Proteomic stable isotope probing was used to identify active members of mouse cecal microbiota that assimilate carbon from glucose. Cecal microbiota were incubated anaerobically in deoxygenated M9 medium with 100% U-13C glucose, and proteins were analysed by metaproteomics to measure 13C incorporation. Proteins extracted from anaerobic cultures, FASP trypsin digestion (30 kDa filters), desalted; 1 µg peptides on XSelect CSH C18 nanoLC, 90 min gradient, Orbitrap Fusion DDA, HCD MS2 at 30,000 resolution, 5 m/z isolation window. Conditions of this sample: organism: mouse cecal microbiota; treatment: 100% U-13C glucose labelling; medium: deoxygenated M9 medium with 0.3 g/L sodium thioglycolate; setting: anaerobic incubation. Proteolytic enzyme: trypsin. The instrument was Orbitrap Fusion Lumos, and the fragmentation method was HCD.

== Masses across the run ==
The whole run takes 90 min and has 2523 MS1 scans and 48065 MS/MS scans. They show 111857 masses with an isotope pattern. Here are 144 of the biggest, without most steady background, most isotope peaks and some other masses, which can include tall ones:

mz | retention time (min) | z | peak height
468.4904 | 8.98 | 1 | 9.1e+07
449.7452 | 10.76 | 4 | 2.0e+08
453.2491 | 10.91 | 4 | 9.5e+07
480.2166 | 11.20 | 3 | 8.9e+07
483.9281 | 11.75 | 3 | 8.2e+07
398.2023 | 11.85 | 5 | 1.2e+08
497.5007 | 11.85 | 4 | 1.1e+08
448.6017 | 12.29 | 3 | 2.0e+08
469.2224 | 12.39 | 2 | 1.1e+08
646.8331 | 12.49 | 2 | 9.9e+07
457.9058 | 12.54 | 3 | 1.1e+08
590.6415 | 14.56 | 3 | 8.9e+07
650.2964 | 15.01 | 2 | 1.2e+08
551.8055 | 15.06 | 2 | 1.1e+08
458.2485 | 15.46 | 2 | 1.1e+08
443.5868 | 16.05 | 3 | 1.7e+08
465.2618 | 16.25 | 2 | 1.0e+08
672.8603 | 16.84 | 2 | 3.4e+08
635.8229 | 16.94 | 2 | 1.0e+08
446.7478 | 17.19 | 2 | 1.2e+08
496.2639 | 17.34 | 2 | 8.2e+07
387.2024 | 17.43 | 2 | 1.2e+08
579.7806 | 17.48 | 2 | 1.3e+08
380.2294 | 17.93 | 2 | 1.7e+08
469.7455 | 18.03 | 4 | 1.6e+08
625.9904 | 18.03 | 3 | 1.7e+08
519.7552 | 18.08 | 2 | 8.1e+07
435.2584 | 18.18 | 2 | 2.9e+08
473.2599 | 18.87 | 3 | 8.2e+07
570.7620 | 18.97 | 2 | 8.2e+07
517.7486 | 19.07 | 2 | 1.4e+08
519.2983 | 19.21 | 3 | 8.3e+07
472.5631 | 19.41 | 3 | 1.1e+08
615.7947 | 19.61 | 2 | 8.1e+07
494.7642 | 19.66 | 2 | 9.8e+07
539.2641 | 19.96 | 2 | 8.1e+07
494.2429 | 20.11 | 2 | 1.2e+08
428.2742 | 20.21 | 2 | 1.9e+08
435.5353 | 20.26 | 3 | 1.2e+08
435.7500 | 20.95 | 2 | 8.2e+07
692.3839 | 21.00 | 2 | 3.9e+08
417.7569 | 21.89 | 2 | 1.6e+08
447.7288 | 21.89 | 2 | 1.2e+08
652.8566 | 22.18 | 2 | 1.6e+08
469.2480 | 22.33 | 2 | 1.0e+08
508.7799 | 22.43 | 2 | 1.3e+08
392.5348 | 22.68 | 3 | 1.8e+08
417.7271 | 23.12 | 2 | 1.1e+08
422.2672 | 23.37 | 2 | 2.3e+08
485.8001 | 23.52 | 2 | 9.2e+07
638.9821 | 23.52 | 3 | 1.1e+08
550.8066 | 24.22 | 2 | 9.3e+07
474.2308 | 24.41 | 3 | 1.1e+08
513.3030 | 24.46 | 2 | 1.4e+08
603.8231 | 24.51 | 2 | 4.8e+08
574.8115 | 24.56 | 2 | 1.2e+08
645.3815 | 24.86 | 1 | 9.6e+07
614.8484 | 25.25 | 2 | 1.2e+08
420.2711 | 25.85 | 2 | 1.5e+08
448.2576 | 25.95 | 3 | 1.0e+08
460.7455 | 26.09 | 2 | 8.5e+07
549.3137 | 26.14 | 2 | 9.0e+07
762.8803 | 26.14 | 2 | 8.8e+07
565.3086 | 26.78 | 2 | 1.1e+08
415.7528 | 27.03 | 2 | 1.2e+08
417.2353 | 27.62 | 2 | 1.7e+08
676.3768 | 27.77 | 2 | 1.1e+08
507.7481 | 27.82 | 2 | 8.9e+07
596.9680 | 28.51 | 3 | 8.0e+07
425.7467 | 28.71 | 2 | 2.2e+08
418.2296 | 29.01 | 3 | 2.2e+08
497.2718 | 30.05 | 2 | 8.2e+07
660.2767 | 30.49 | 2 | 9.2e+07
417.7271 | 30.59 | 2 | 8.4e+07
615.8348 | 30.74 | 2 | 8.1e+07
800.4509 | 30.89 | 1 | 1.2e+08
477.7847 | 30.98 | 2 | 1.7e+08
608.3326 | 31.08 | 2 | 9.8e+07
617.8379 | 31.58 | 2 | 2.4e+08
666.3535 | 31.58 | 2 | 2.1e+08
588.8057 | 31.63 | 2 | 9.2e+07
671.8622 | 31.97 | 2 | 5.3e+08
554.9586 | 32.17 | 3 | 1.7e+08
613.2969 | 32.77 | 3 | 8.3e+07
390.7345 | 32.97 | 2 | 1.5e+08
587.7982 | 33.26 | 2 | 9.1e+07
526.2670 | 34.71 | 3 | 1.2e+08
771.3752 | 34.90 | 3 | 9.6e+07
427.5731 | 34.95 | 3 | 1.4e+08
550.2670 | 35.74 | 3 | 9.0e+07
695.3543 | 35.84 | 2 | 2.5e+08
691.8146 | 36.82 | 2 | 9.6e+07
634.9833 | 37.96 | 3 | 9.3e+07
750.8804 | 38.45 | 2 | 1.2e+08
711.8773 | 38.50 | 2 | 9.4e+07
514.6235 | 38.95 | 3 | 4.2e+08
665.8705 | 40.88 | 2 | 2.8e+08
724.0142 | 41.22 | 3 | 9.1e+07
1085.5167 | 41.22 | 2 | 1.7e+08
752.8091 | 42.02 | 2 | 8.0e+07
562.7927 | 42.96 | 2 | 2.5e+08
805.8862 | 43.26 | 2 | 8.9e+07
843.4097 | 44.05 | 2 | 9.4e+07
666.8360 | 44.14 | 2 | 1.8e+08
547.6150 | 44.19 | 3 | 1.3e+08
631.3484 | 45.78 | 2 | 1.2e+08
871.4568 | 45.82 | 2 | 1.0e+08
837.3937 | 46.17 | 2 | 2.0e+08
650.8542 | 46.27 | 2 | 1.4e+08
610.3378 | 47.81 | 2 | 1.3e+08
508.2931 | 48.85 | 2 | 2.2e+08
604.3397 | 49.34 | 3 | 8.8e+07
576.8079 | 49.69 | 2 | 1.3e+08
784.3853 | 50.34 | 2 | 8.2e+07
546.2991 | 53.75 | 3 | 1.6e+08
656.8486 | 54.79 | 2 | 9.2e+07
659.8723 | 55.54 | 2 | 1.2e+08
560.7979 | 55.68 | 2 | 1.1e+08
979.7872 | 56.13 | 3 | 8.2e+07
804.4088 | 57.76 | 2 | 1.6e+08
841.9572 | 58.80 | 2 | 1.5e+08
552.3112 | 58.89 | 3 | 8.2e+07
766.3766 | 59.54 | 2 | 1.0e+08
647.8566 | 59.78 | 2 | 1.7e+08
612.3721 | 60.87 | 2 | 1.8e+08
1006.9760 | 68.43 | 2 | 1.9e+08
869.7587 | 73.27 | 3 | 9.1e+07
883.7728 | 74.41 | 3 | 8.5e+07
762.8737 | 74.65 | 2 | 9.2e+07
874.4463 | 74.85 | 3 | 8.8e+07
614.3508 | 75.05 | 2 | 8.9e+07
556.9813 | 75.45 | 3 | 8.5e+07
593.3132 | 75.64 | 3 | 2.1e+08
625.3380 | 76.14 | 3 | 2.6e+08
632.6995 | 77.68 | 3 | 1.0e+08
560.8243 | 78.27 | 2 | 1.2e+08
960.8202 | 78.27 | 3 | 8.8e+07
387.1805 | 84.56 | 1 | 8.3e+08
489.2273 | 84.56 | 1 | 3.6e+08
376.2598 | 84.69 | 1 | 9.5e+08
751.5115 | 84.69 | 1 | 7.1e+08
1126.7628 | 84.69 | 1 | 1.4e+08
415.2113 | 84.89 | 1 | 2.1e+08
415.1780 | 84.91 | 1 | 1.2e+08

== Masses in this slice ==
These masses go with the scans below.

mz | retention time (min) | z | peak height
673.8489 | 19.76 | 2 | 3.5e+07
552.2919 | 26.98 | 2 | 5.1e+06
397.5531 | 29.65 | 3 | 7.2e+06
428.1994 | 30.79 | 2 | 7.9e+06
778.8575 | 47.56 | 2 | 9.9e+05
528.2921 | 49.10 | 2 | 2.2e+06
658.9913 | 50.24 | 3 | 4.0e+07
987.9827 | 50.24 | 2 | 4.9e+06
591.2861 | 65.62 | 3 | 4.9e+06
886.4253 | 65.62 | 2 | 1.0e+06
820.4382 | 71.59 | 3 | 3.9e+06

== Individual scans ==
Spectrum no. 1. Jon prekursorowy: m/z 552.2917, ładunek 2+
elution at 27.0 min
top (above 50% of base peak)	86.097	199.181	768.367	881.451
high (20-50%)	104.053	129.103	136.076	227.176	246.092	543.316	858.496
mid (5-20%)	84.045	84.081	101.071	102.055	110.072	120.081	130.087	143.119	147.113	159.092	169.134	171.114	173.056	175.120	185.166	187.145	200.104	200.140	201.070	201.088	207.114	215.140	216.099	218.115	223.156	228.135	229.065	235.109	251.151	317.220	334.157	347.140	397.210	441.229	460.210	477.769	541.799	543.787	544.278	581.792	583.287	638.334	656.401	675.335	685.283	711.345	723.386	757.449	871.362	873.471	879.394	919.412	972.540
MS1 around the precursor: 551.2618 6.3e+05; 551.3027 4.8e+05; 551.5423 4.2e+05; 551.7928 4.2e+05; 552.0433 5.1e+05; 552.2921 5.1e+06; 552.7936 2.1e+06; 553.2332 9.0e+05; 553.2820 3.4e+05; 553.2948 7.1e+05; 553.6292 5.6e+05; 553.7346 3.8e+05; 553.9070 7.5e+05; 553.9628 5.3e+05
Leading candidate: MNTTLPEGIK
Reliability: near certain
Labelled peaks: 147.113: y1 | 317.220: y3 | 543.316: y5 | 656.401: y6 | 757.449: y7 | 858.496: y8 | 972.540: y9 | 246.092: b2 | 347.140: b3 | 129.103: y1-H2O | 130.087: y1-NH3 | 477.769: y9-H2O++ | 229.065: b2-NH3 | 397.210: internal LPEG | 84.045: E-H2O immonium | 84.081: K-NH3 immonium | 86.097: L/I immonium | 102.055: E immonium | 104.053: M immonium

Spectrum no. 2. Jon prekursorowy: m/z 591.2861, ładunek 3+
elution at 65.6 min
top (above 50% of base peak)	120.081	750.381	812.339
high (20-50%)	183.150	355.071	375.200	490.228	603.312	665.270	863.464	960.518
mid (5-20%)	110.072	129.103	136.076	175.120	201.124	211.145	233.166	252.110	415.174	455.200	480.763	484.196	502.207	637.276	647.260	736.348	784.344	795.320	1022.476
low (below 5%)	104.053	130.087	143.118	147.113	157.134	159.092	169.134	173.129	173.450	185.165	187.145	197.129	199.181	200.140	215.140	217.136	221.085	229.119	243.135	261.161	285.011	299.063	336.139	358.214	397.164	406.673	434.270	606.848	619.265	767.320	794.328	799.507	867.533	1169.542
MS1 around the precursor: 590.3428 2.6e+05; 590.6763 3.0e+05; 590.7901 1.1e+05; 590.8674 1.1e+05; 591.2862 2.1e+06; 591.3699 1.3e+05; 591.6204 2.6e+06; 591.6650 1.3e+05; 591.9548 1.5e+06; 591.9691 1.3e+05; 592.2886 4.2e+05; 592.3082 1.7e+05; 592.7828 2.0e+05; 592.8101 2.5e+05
Leading candidate: HNYSYFPIFIDAER
Reliability: near certain
Labelled peaks: 175.120: y1 | 375.200: y3 | 490.228: y4 | 603.312: y5 | 750.381: y6 | 863.464: y7 | 960.518: y8 | 480.763: y8++ | 252.110: b2 | 415.174: b3 | 502.207: b4 | 665.270: b5 | 812.339: b6 | 406.673: b6++ | 455.200: b7++ | 1022.476: b8 | 1169.542: b9 | 397.164: b3-H2O | 484.196: b4-H2O | 647.260: b5-H2O | 794.328: b6-H2O | 795.320: b6-NH3 | 637.276: a5 | 784.344: a6 | 183.150: internal PI-CO | 201.124: internal ID-CO | 211.145: internal PI | 229.119: internal ID | 233.166: internal IF-CO | 261.161: internal IF | 358.214: internal FPI | 110.072: H immonium | 120.081: F immonium | 136.076: Y immonium

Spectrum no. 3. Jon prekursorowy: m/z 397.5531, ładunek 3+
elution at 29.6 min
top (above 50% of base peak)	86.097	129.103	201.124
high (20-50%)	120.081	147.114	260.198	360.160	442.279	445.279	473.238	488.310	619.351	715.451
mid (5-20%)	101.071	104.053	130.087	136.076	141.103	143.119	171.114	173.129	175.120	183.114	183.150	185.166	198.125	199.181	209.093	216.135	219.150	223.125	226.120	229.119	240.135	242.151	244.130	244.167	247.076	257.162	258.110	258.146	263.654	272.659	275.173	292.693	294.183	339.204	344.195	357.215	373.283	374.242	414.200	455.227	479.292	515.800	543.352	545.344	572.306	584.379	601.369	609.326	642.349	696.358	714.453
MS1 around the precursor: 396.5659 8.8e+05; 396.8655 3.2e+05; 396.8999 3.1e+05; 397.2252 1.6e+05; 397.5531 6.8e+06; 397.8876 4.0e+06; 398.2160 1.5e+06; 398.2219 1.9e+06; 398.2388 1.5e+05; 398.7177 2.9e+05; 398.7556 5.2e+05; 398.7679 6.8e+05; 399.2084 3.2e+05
Leading candidate: SKQEVMDLLK
Reliability: near certain
Labelled peaks: 147.114: y1 | 260.198: y2 | 373.283: y3 | 488.310: y4 | 619.351: y5 | 216.135: b2 | 344.195: b3 | 473.238: b4 | 572.306: b5 | 129.103: y1-H2O | 130.087: y1-NH3 | 198.125: b2-H2O | 455.227: b4-H2O | 360.160: internal EVM | 86.097: L/I immonium | 101.071: Q immonium | 104.053: M immonium

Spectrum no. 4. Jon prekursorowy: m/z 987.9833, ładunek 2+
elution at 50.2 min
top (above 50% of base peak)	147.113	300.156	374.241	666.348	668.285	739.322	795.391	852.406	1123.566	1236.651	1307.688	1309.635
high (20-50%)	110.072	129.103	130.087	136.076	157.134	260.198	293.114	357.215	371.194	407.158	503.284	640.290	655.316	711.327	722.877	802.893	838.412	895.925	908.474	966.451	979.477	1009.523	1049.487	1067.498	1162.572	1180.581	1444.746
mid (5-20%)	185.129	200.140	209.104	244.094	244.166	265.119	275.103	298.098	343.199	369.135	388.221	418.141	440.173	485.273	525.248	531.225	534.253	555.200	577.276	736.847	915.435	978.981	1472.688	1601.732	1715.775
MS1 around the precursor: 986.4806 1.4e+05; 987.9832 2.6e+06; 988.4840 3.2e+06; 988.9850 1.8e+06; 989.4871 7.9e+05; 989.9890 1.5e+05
Leading candidate: ALDAC[Carbamidomethyl]HALNTIEYENIK
Reliability: near certain
Labelled peaks: 147.113: y1 | 260.198: y2 | 374.241: y3 | 503.284: y4 | 666.348: y5 | 795.391: y6 | 908.474: y7 | 1009.523: y8 | 1123.566: y9 | 1236.651: y10 | 1307.688: y11 | 1444.746: y12 | 722.877: y12++ | 802.893: y13++ | 838.412: y14++ | 895.925: y15++ | 185.129: b2 | 300.156: b3 | 371.194: b4 | 531.225: b5 | 668.285: b6 | 739.322: b7 | 852.406: b8 | 966.451: b9 | 1067.498: b10 | 534.253: b10++ | 1180.581: b11 | 1309.635: b12 | 655.316: b12++ | 1472.688: b13 | 736.847: b13++ | 1601.732: b14 | 1715.775: b15 | 129.103: y1-H2O | 130.087: y1-NH3 | 357.215: y3-NH3 | 485.273: y4-H2O | 1049.487: b10-H2O | 525.248: b10-H2O++ | 1162.572: b11-H2O | 157.134: a2 | 343.199: a4 | 640.290: a6 | 711.327: a7 | 978.981: p-H2O++ | 979.477: p-NH3++ | 209.104: internal HA | 244.094: internal EN | 265.119: internal EY-CO | 275.103: internal EY-H2O | 293.114: internal EY | 298.098: internal C[Carbamidomethyl]H | 369.135: internal AC[Carbamidomethyl]H | 407.158: internal YEN | 440.173: internal AC[Carbamidomethyl]HA | 110.072: H immonium | 136.076: Y immonium

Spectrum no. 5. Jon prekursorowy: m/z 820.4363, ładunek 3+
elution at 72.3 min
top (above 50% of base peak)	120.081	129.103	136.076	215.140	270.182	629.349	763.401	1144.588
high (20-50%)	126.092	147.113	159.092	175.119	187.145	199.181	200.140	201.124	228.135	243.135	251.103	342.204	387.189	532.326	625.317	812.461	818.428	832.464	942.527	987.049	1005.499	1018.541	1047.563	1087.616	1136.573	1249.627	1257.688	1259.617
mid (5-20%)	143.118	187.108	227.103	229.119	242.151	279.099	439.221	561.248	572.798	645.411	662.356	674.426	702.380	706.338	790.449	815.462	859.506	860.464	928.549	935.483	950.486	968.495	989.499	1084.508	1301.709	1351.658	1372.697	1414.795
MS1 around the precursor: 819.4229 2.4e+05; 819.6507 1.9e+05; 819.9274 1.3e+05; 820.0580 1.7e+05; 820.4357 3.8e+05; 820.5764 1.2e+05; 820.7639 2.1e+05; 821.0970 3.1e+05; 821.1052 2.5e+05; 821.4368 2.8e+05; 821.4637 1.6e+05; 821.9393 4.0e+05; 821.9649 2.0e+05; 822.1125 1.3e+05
Leading candidate: VSNADPDRIKFAEEEILFPLR
Reliability: likely
Labelled peaks: 175.119: y1 | 532.326: y4 | 645.411: y5 | 987.049: y16++ | 187.108: b2 | 120.081: F immonium

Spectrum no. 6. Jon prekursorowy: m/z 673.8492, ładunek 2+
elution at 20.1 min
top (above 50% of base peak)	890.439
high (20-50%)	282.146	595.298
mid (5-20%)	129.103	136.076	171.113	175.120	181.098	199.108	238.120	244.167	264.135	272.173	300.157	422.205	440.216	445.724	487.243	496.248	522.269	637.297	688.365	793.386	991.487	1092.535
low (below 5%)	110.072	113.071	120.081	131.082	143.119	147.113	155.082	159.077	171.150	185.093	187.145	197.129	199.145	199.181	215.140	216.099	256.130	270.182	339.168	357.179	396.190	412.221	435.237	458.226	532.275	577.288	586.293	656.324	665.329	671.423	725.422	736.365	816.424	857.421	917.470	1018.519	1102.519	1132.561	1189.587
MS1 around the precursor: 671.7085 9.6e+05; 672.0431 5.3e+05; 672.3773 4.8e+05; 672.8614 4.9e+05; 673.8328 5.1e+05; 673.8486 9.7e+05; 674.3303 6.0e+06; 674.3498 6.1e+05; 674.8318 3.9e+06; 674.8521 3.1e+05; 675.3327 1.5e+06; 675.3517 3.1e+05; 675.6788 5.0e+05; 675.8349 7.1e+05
Leading candidate: LTNTTQGVLEDR
Reliability: very likely
Labelled peaks: 175.120: y1 | 532.275: y4 | 688.365: y6 | 816.424: y7 | 917.470: y8 | 1018.519: y9 | 1132.561: y10 | 215.140: b2 | 197.129: b2-H2O | 412.221: b4-H2O | 187.145: a2
Probable co-eluting peptide: GTPTTPGVDSPYR, charge 2, m/z 674.33; its peaks: 159.077: b2 | 256.130: b3 | 357.179: b4 | 435.237: y3 | 458.226: b5 | 522.269: y4 | 637.297: y5 | 736.365: y6 | 793.386: y7 | 890.439: y8 | 991.487: y9 | 1092.535: y10 | 1189.587: y11

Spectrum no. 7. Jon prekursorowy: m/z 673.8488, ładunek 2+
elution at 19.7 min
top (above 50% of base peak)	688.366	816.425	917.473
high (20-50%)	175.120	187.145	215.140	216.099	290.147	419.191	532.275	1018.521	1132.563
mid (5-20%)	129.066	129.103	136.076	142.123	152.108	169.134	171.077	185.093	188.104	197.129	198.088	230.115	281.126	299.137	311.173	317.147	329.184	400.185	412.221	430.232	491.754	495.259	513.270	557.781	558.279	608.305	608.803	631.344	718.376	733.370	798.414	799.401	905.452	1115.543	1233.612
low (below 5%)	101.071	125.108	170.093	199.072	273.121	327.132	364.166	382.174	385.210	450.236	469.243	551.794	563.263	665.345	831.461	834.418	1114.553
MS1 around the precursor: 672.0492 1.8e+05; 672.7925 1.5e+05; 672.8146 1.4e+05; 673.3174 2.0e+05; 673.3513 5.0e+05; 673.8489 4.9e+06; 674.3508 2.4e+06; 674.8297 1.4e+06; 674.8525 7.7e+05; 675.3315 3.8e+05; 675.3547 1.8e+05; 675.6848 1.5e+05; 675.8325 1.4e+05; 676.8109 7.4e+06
The same precursor as scan 6 and at about the same time. The peaks in common include that scan's b2, y1, y4, y6, y7, y8, y9 and y10.
Leading candidate: LTNTTQGVLEDR
Reliability: near certain
Labelled peaks: 175.120: y1 | 290.147: y2 | 419.191: y3 | 532.275: y4 | 631.344: y5 | 688.366: y6 | 816.425: y7 | 917.473: y8 | 1018.521: y9 | 1132.563: y10 | 1233.612: y11 | 215.140: b2 | 329.184: b3 | 430.232: b4 | 273.121: y2-NH3 | 799.401: y7-NH3 | 450.236: y8-H2O++ | 1114.553: y10-H2O | 1115.543: y10-NH3 | 557.781: y10-H2O++ | 608.305: y11-H2O++ | 608.803: y11-NH3++ | 197.129: b2-H2O | 311.173: b3-H2O | 412.221: b4-H2O | 513.270: b5-H2O | 187.145: a2 | 665.345: p-NH3++ | 188.104: internal TN-CO | 198.088: internal TN-H2O | 216.099: internal TN | 230.115: internal TQ | 299.137: internal TNT-H2O | 317.147: internal TNT | 101.071: Q immonium | 558.279: y10-H2O++ isotope

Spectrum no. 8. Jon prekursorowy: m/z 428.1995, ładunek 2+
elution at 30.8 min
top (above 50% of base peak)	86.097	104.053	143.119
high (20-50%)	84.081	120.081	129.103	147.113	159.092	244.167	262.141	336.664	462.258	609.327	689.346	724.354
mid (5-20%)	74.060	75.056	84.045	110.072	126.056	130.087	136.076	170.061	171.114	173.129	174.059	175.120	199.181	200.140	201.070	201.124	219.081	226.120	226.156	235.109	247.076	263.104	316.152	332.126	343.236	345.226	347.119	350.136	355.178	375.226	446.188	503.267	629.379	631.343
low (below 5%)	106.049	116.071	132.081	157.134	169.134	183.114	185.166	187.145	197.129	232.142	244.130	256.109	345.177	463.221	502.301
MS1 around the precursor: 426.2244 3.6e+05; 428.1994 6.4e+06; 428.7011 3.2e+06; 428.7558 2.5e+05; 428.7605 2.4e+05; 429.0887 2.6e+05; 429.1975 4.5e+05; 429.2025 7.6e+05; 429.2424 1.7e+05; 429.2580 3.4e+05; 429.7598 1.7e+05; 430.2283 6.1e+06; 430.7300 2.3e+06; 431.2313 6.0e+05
Leading candidate: MDFSLDK
Reliability: near certain
Labelled peaks: 147.113: y1 | 262.141: y2 | 375.226: y3 | 462.258: y4 | 609.327: y5 | 724.354: y6 | 247.076: b2 | 129.103: y1-H2O | 130.087: y1-NH3 | 244.130: y2-H2O | 219.081: a2 | 173.129: internal SL-CO | 183.114: internal SL-H2O | 201.124: internal SL | 235.109: internal FS | 263.104: internal DF | 316.152: internal SLD | 332.126: internal DFS-H2O | 350.136: internal DFS | 463.221: internal DFSL | 84.081: K-NH3 immonium | 86.097: L/I immonium | 104.053: M immonium | 120.081: F immonium

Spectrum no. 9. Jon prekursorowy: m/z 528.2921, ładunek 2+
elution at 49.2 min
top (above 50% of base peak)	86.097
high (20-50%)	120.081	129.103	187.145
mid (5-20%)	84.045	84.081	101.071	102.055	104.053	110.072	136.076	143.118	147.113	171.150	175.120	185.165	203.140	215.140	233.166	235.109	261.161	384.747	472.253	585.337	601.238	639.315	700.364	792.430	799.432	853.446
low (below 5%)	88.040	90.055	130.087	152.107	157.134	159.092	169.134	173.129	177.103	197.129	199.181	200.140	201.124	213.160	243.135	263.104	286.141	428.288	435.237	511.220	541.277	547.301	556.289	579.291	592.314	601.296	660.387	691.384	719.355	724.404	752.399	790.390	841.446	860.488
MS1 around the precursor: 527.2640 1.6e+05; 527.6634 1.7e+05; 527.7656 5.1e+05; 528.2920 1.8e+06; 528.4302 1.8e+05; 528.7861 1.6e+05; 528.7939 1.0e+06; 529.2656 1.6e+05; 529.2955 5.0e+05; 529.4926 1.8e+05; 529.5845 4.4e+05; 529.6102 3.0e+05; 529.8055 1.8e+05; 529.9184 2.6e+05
Leading candidate: TIKYFAELA
Reliability: near certain
Labelled peaks: 90.055: y1 | 203.140: y2 | 841.446: y7 | 215.140: b2 | 724.404: b6 | 853.446: b7 | 197.129: b2-H2O | 187.145: a2 | 243.135: internal EL | 511.220: internal YFAE | 84.045: E-H2O immonium | 84.081: K-NH3 immonium | 86.097: L/I immonium | 102.055: E immonium | 120.081: F immonium | 136.076: Y immonium

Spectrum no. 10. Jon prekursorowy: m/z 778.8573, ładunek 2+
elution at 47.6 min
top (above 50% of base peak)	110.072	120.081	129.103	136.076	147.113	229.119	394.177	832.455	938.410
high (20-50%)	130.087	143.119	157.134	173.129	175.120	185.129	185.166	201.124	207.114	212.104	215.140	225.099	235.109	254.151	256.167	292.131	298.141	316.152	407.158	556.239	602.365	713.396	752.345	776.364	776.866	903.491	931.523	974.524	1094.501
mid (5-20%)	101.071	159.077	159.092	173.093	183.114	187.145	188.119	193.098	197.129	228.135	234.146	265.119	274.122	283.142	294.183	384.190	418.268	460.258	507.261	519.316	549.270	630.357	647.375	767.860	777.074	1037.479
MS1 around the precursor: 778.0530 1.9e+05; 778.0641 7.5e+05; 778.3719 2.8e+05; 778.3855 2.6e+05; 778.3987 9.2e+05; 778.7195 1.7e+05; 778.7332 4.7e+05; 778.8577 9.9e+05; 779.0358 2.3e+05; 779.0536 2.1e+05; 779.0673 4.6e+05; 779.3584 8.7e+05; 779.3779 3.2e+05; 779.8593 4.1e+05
Leading candidate: IDSFGVGENMIC[Carbamidomethyl]SK
Reliability: near certain
Labelled peaks: 147.113: y1 | 234.146: y2 | 394.177: y3 | 507.261: y4 | 752.345: y6 | 938.410: y8 | 1037.479: y9 | 1094.501: y10 | 229.119: b2 | 316.152: b3 | 129.103: y1-H2O | 130.087: y1-NH3 | 298.141: b3-H2O | 201.124: a2 | 274.122: internal SFG-H2O | 292.131: internal SFG | 407.158: internal DSFG | 120.081: F immonium
Probable co-eluting peptide: LAAFGLTEPNAGTDAAGQQTTAVK, charge 3, m/z 778.06; its peaks: 185.129: b2 | 256.167: b3 | 418.268: y4 | 460.258: b5 | 519.316: y5 | 647.375: y6 | 832.455: y8 | 903.491: y9 | 974.524: y10

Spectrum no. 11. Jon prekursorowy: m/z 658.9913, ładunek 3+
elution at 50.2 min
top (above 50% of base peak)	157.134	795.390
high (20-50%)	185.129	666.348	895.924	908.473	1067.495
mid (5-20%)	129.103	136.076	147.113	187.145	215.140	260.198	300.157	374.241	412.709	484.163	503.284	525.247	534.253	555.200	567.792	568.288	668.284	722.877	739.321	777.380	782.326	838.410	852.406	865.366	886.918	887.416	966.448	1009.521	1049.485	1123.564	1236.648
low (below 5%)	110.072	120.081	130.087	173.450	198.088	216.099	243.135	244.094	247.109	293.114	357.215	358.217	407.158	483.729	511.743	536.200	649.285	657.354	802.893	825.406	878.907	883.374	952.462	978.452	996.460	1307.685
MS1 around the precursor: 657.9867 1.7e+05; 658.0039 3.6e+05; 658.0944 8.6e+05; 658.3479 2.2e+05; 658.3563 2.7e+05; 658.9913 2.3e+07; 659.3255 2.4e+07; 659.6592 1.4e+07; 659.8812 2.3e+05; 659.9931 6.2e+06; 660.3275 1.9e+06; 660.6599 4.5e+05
The same neutral mass as scan 4, in a different charge state and at about the same time. Shared peaks include that scan's y8, y9, y10, y11, y12++, y13++, y14++ and y15++.
Leading candidate: ALDAC[Carbamidomethyl]HALNTIEYENIK
Reliability: near certain
Labelled peaks: 147.113: y1 | 260.198: y2 | 374.241: y3 | 503.284: y4 | 666.348: y5 | 795.390: y6 | 908.473: y7 | 1009.521: y8 | 1123.564: y9 | 1236.648: y10 | 1307.685: y11 | 722.877: y12++ | 802.893: y13++ | 838.410: y14++ | 895.924: y15++ | 952.462: y16++ | 185.129: b2 | 300.157: b3 | 668.284: b6 | 739.321: b7 | 852.406: b8 | 966.448: b9 | 483.729: b9++ | 1067.495: b10 | 534.253: b10++ | 129.103: y1-H2O | 130.087: y1-NH3 | 357.215: y3-NH3 | 777.380: y6-H2O | 886.918: y15-H2O++ | 887.416: y15-NH3++ | 1049.485: b10-H2O | 525.247: b10-H2O++ | 157.134: a2 | 187.145: internal TI-CO | 198.088: internal NT-H2O | 215.140: internal TI | 216.099: internal NT | 243.135: internal IE | 244.094: internal EN | 293.114: internal EY | 407.158: internal YEN | 484.163: internal DAC[Carbamidomethyl]H | 536.200: internal EYEN | 110.072: H immonium | 136.076: Y immonium

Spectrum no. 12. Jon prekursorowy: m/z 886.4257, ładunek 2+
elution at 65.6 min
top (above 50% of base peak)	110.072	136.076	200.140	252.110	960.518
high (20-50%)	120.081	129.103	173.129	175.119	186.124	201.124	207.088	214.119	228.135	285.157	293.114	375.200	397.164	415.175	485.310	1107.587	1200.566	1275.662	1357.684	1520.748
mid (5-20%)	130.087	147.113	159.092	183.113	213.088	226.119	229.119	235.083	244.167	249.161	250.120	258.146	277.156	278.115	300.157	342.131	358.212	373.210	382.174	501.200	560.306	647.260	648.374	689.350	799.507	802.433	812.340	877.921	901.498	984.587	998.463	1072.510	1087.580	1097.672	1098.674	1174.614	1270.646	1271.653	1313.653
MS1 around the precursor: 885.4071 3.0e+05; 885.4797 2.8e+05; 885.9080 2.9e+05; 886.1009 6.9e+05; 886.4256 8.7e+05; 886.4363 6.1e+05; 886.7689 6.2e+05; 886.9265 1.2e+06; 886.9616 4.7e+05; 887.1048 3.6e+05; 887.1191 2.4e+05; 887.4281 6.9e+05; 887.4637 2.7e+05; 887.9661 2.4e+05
The same neutral mass as scan 2, in a different charge state and at about the same time. Recurring here: that scan's b2, b3, b6, y1, y3 and y8.
Leading candidate: HNYSYFPIFIDAER
Reliability: near certain
Labelled peaks: 175.119: y1 | 375.200: y3 | 960.518: y8 | 1107.587: y9 | 1270.646: y10 | 1357.684: y11 | 1520.748: y12 | 252.110: b2 | 415.175: b3 | 812.340: b6 | 235.083: b2-NH3 | 397.164: b3-H2O | 647.260: b5-H2O | 877.921: p-NH3++ | 201.124: internal ID-CO | 229.119: internal ID | 250.120: internal NY-CO | 278.115: internal NY | 300.157: internal IDA | 110.072: H immonium | 120.081: F immonium | 136.076: Y immonium | 1271.653: y10 isotope
Probable co-eluting peptide: NLGGGVTSWVLETTNPK, charge 2, m/z 886.96; its peaks: 147.113: y1 | 228.135: b2 | 244.167: y2 | 285.157: b3 | 358.212: y3 | 560.306: y5 | 689.350: y6 | 802.433: y7 | 901.498: y8 | 1087.580: y9 | 1174.614: y10 | 1275.662: y11

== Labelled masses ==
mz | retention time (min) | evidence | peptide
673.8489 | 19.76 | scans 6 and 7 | LTNTTQGVLEDR
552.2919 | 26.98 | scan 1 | MNTTLPEGIK
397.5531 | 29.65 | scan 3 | SKQEVMDLLK
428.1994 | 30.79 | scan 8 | MDFSLDK
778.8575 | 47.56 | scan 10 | IDSFGVGENMIC[Carbamidomethyl]SK
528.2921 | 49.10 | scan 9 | TIKYFAELA
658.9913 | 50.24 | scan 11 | ALDAC[Carbamidomethyl]HALNTIEYENIK
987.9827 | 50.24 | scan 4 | ALDAC[Carbamidomethyl]HALNTIEYENIK
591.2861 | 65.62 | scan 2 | HNYSYFPIFIDAER
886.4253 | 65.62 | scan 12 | HNYSYFPIFIDAER
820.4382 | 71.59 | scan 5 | VSNADPDRIKFAEEEILFPLR (uncertain)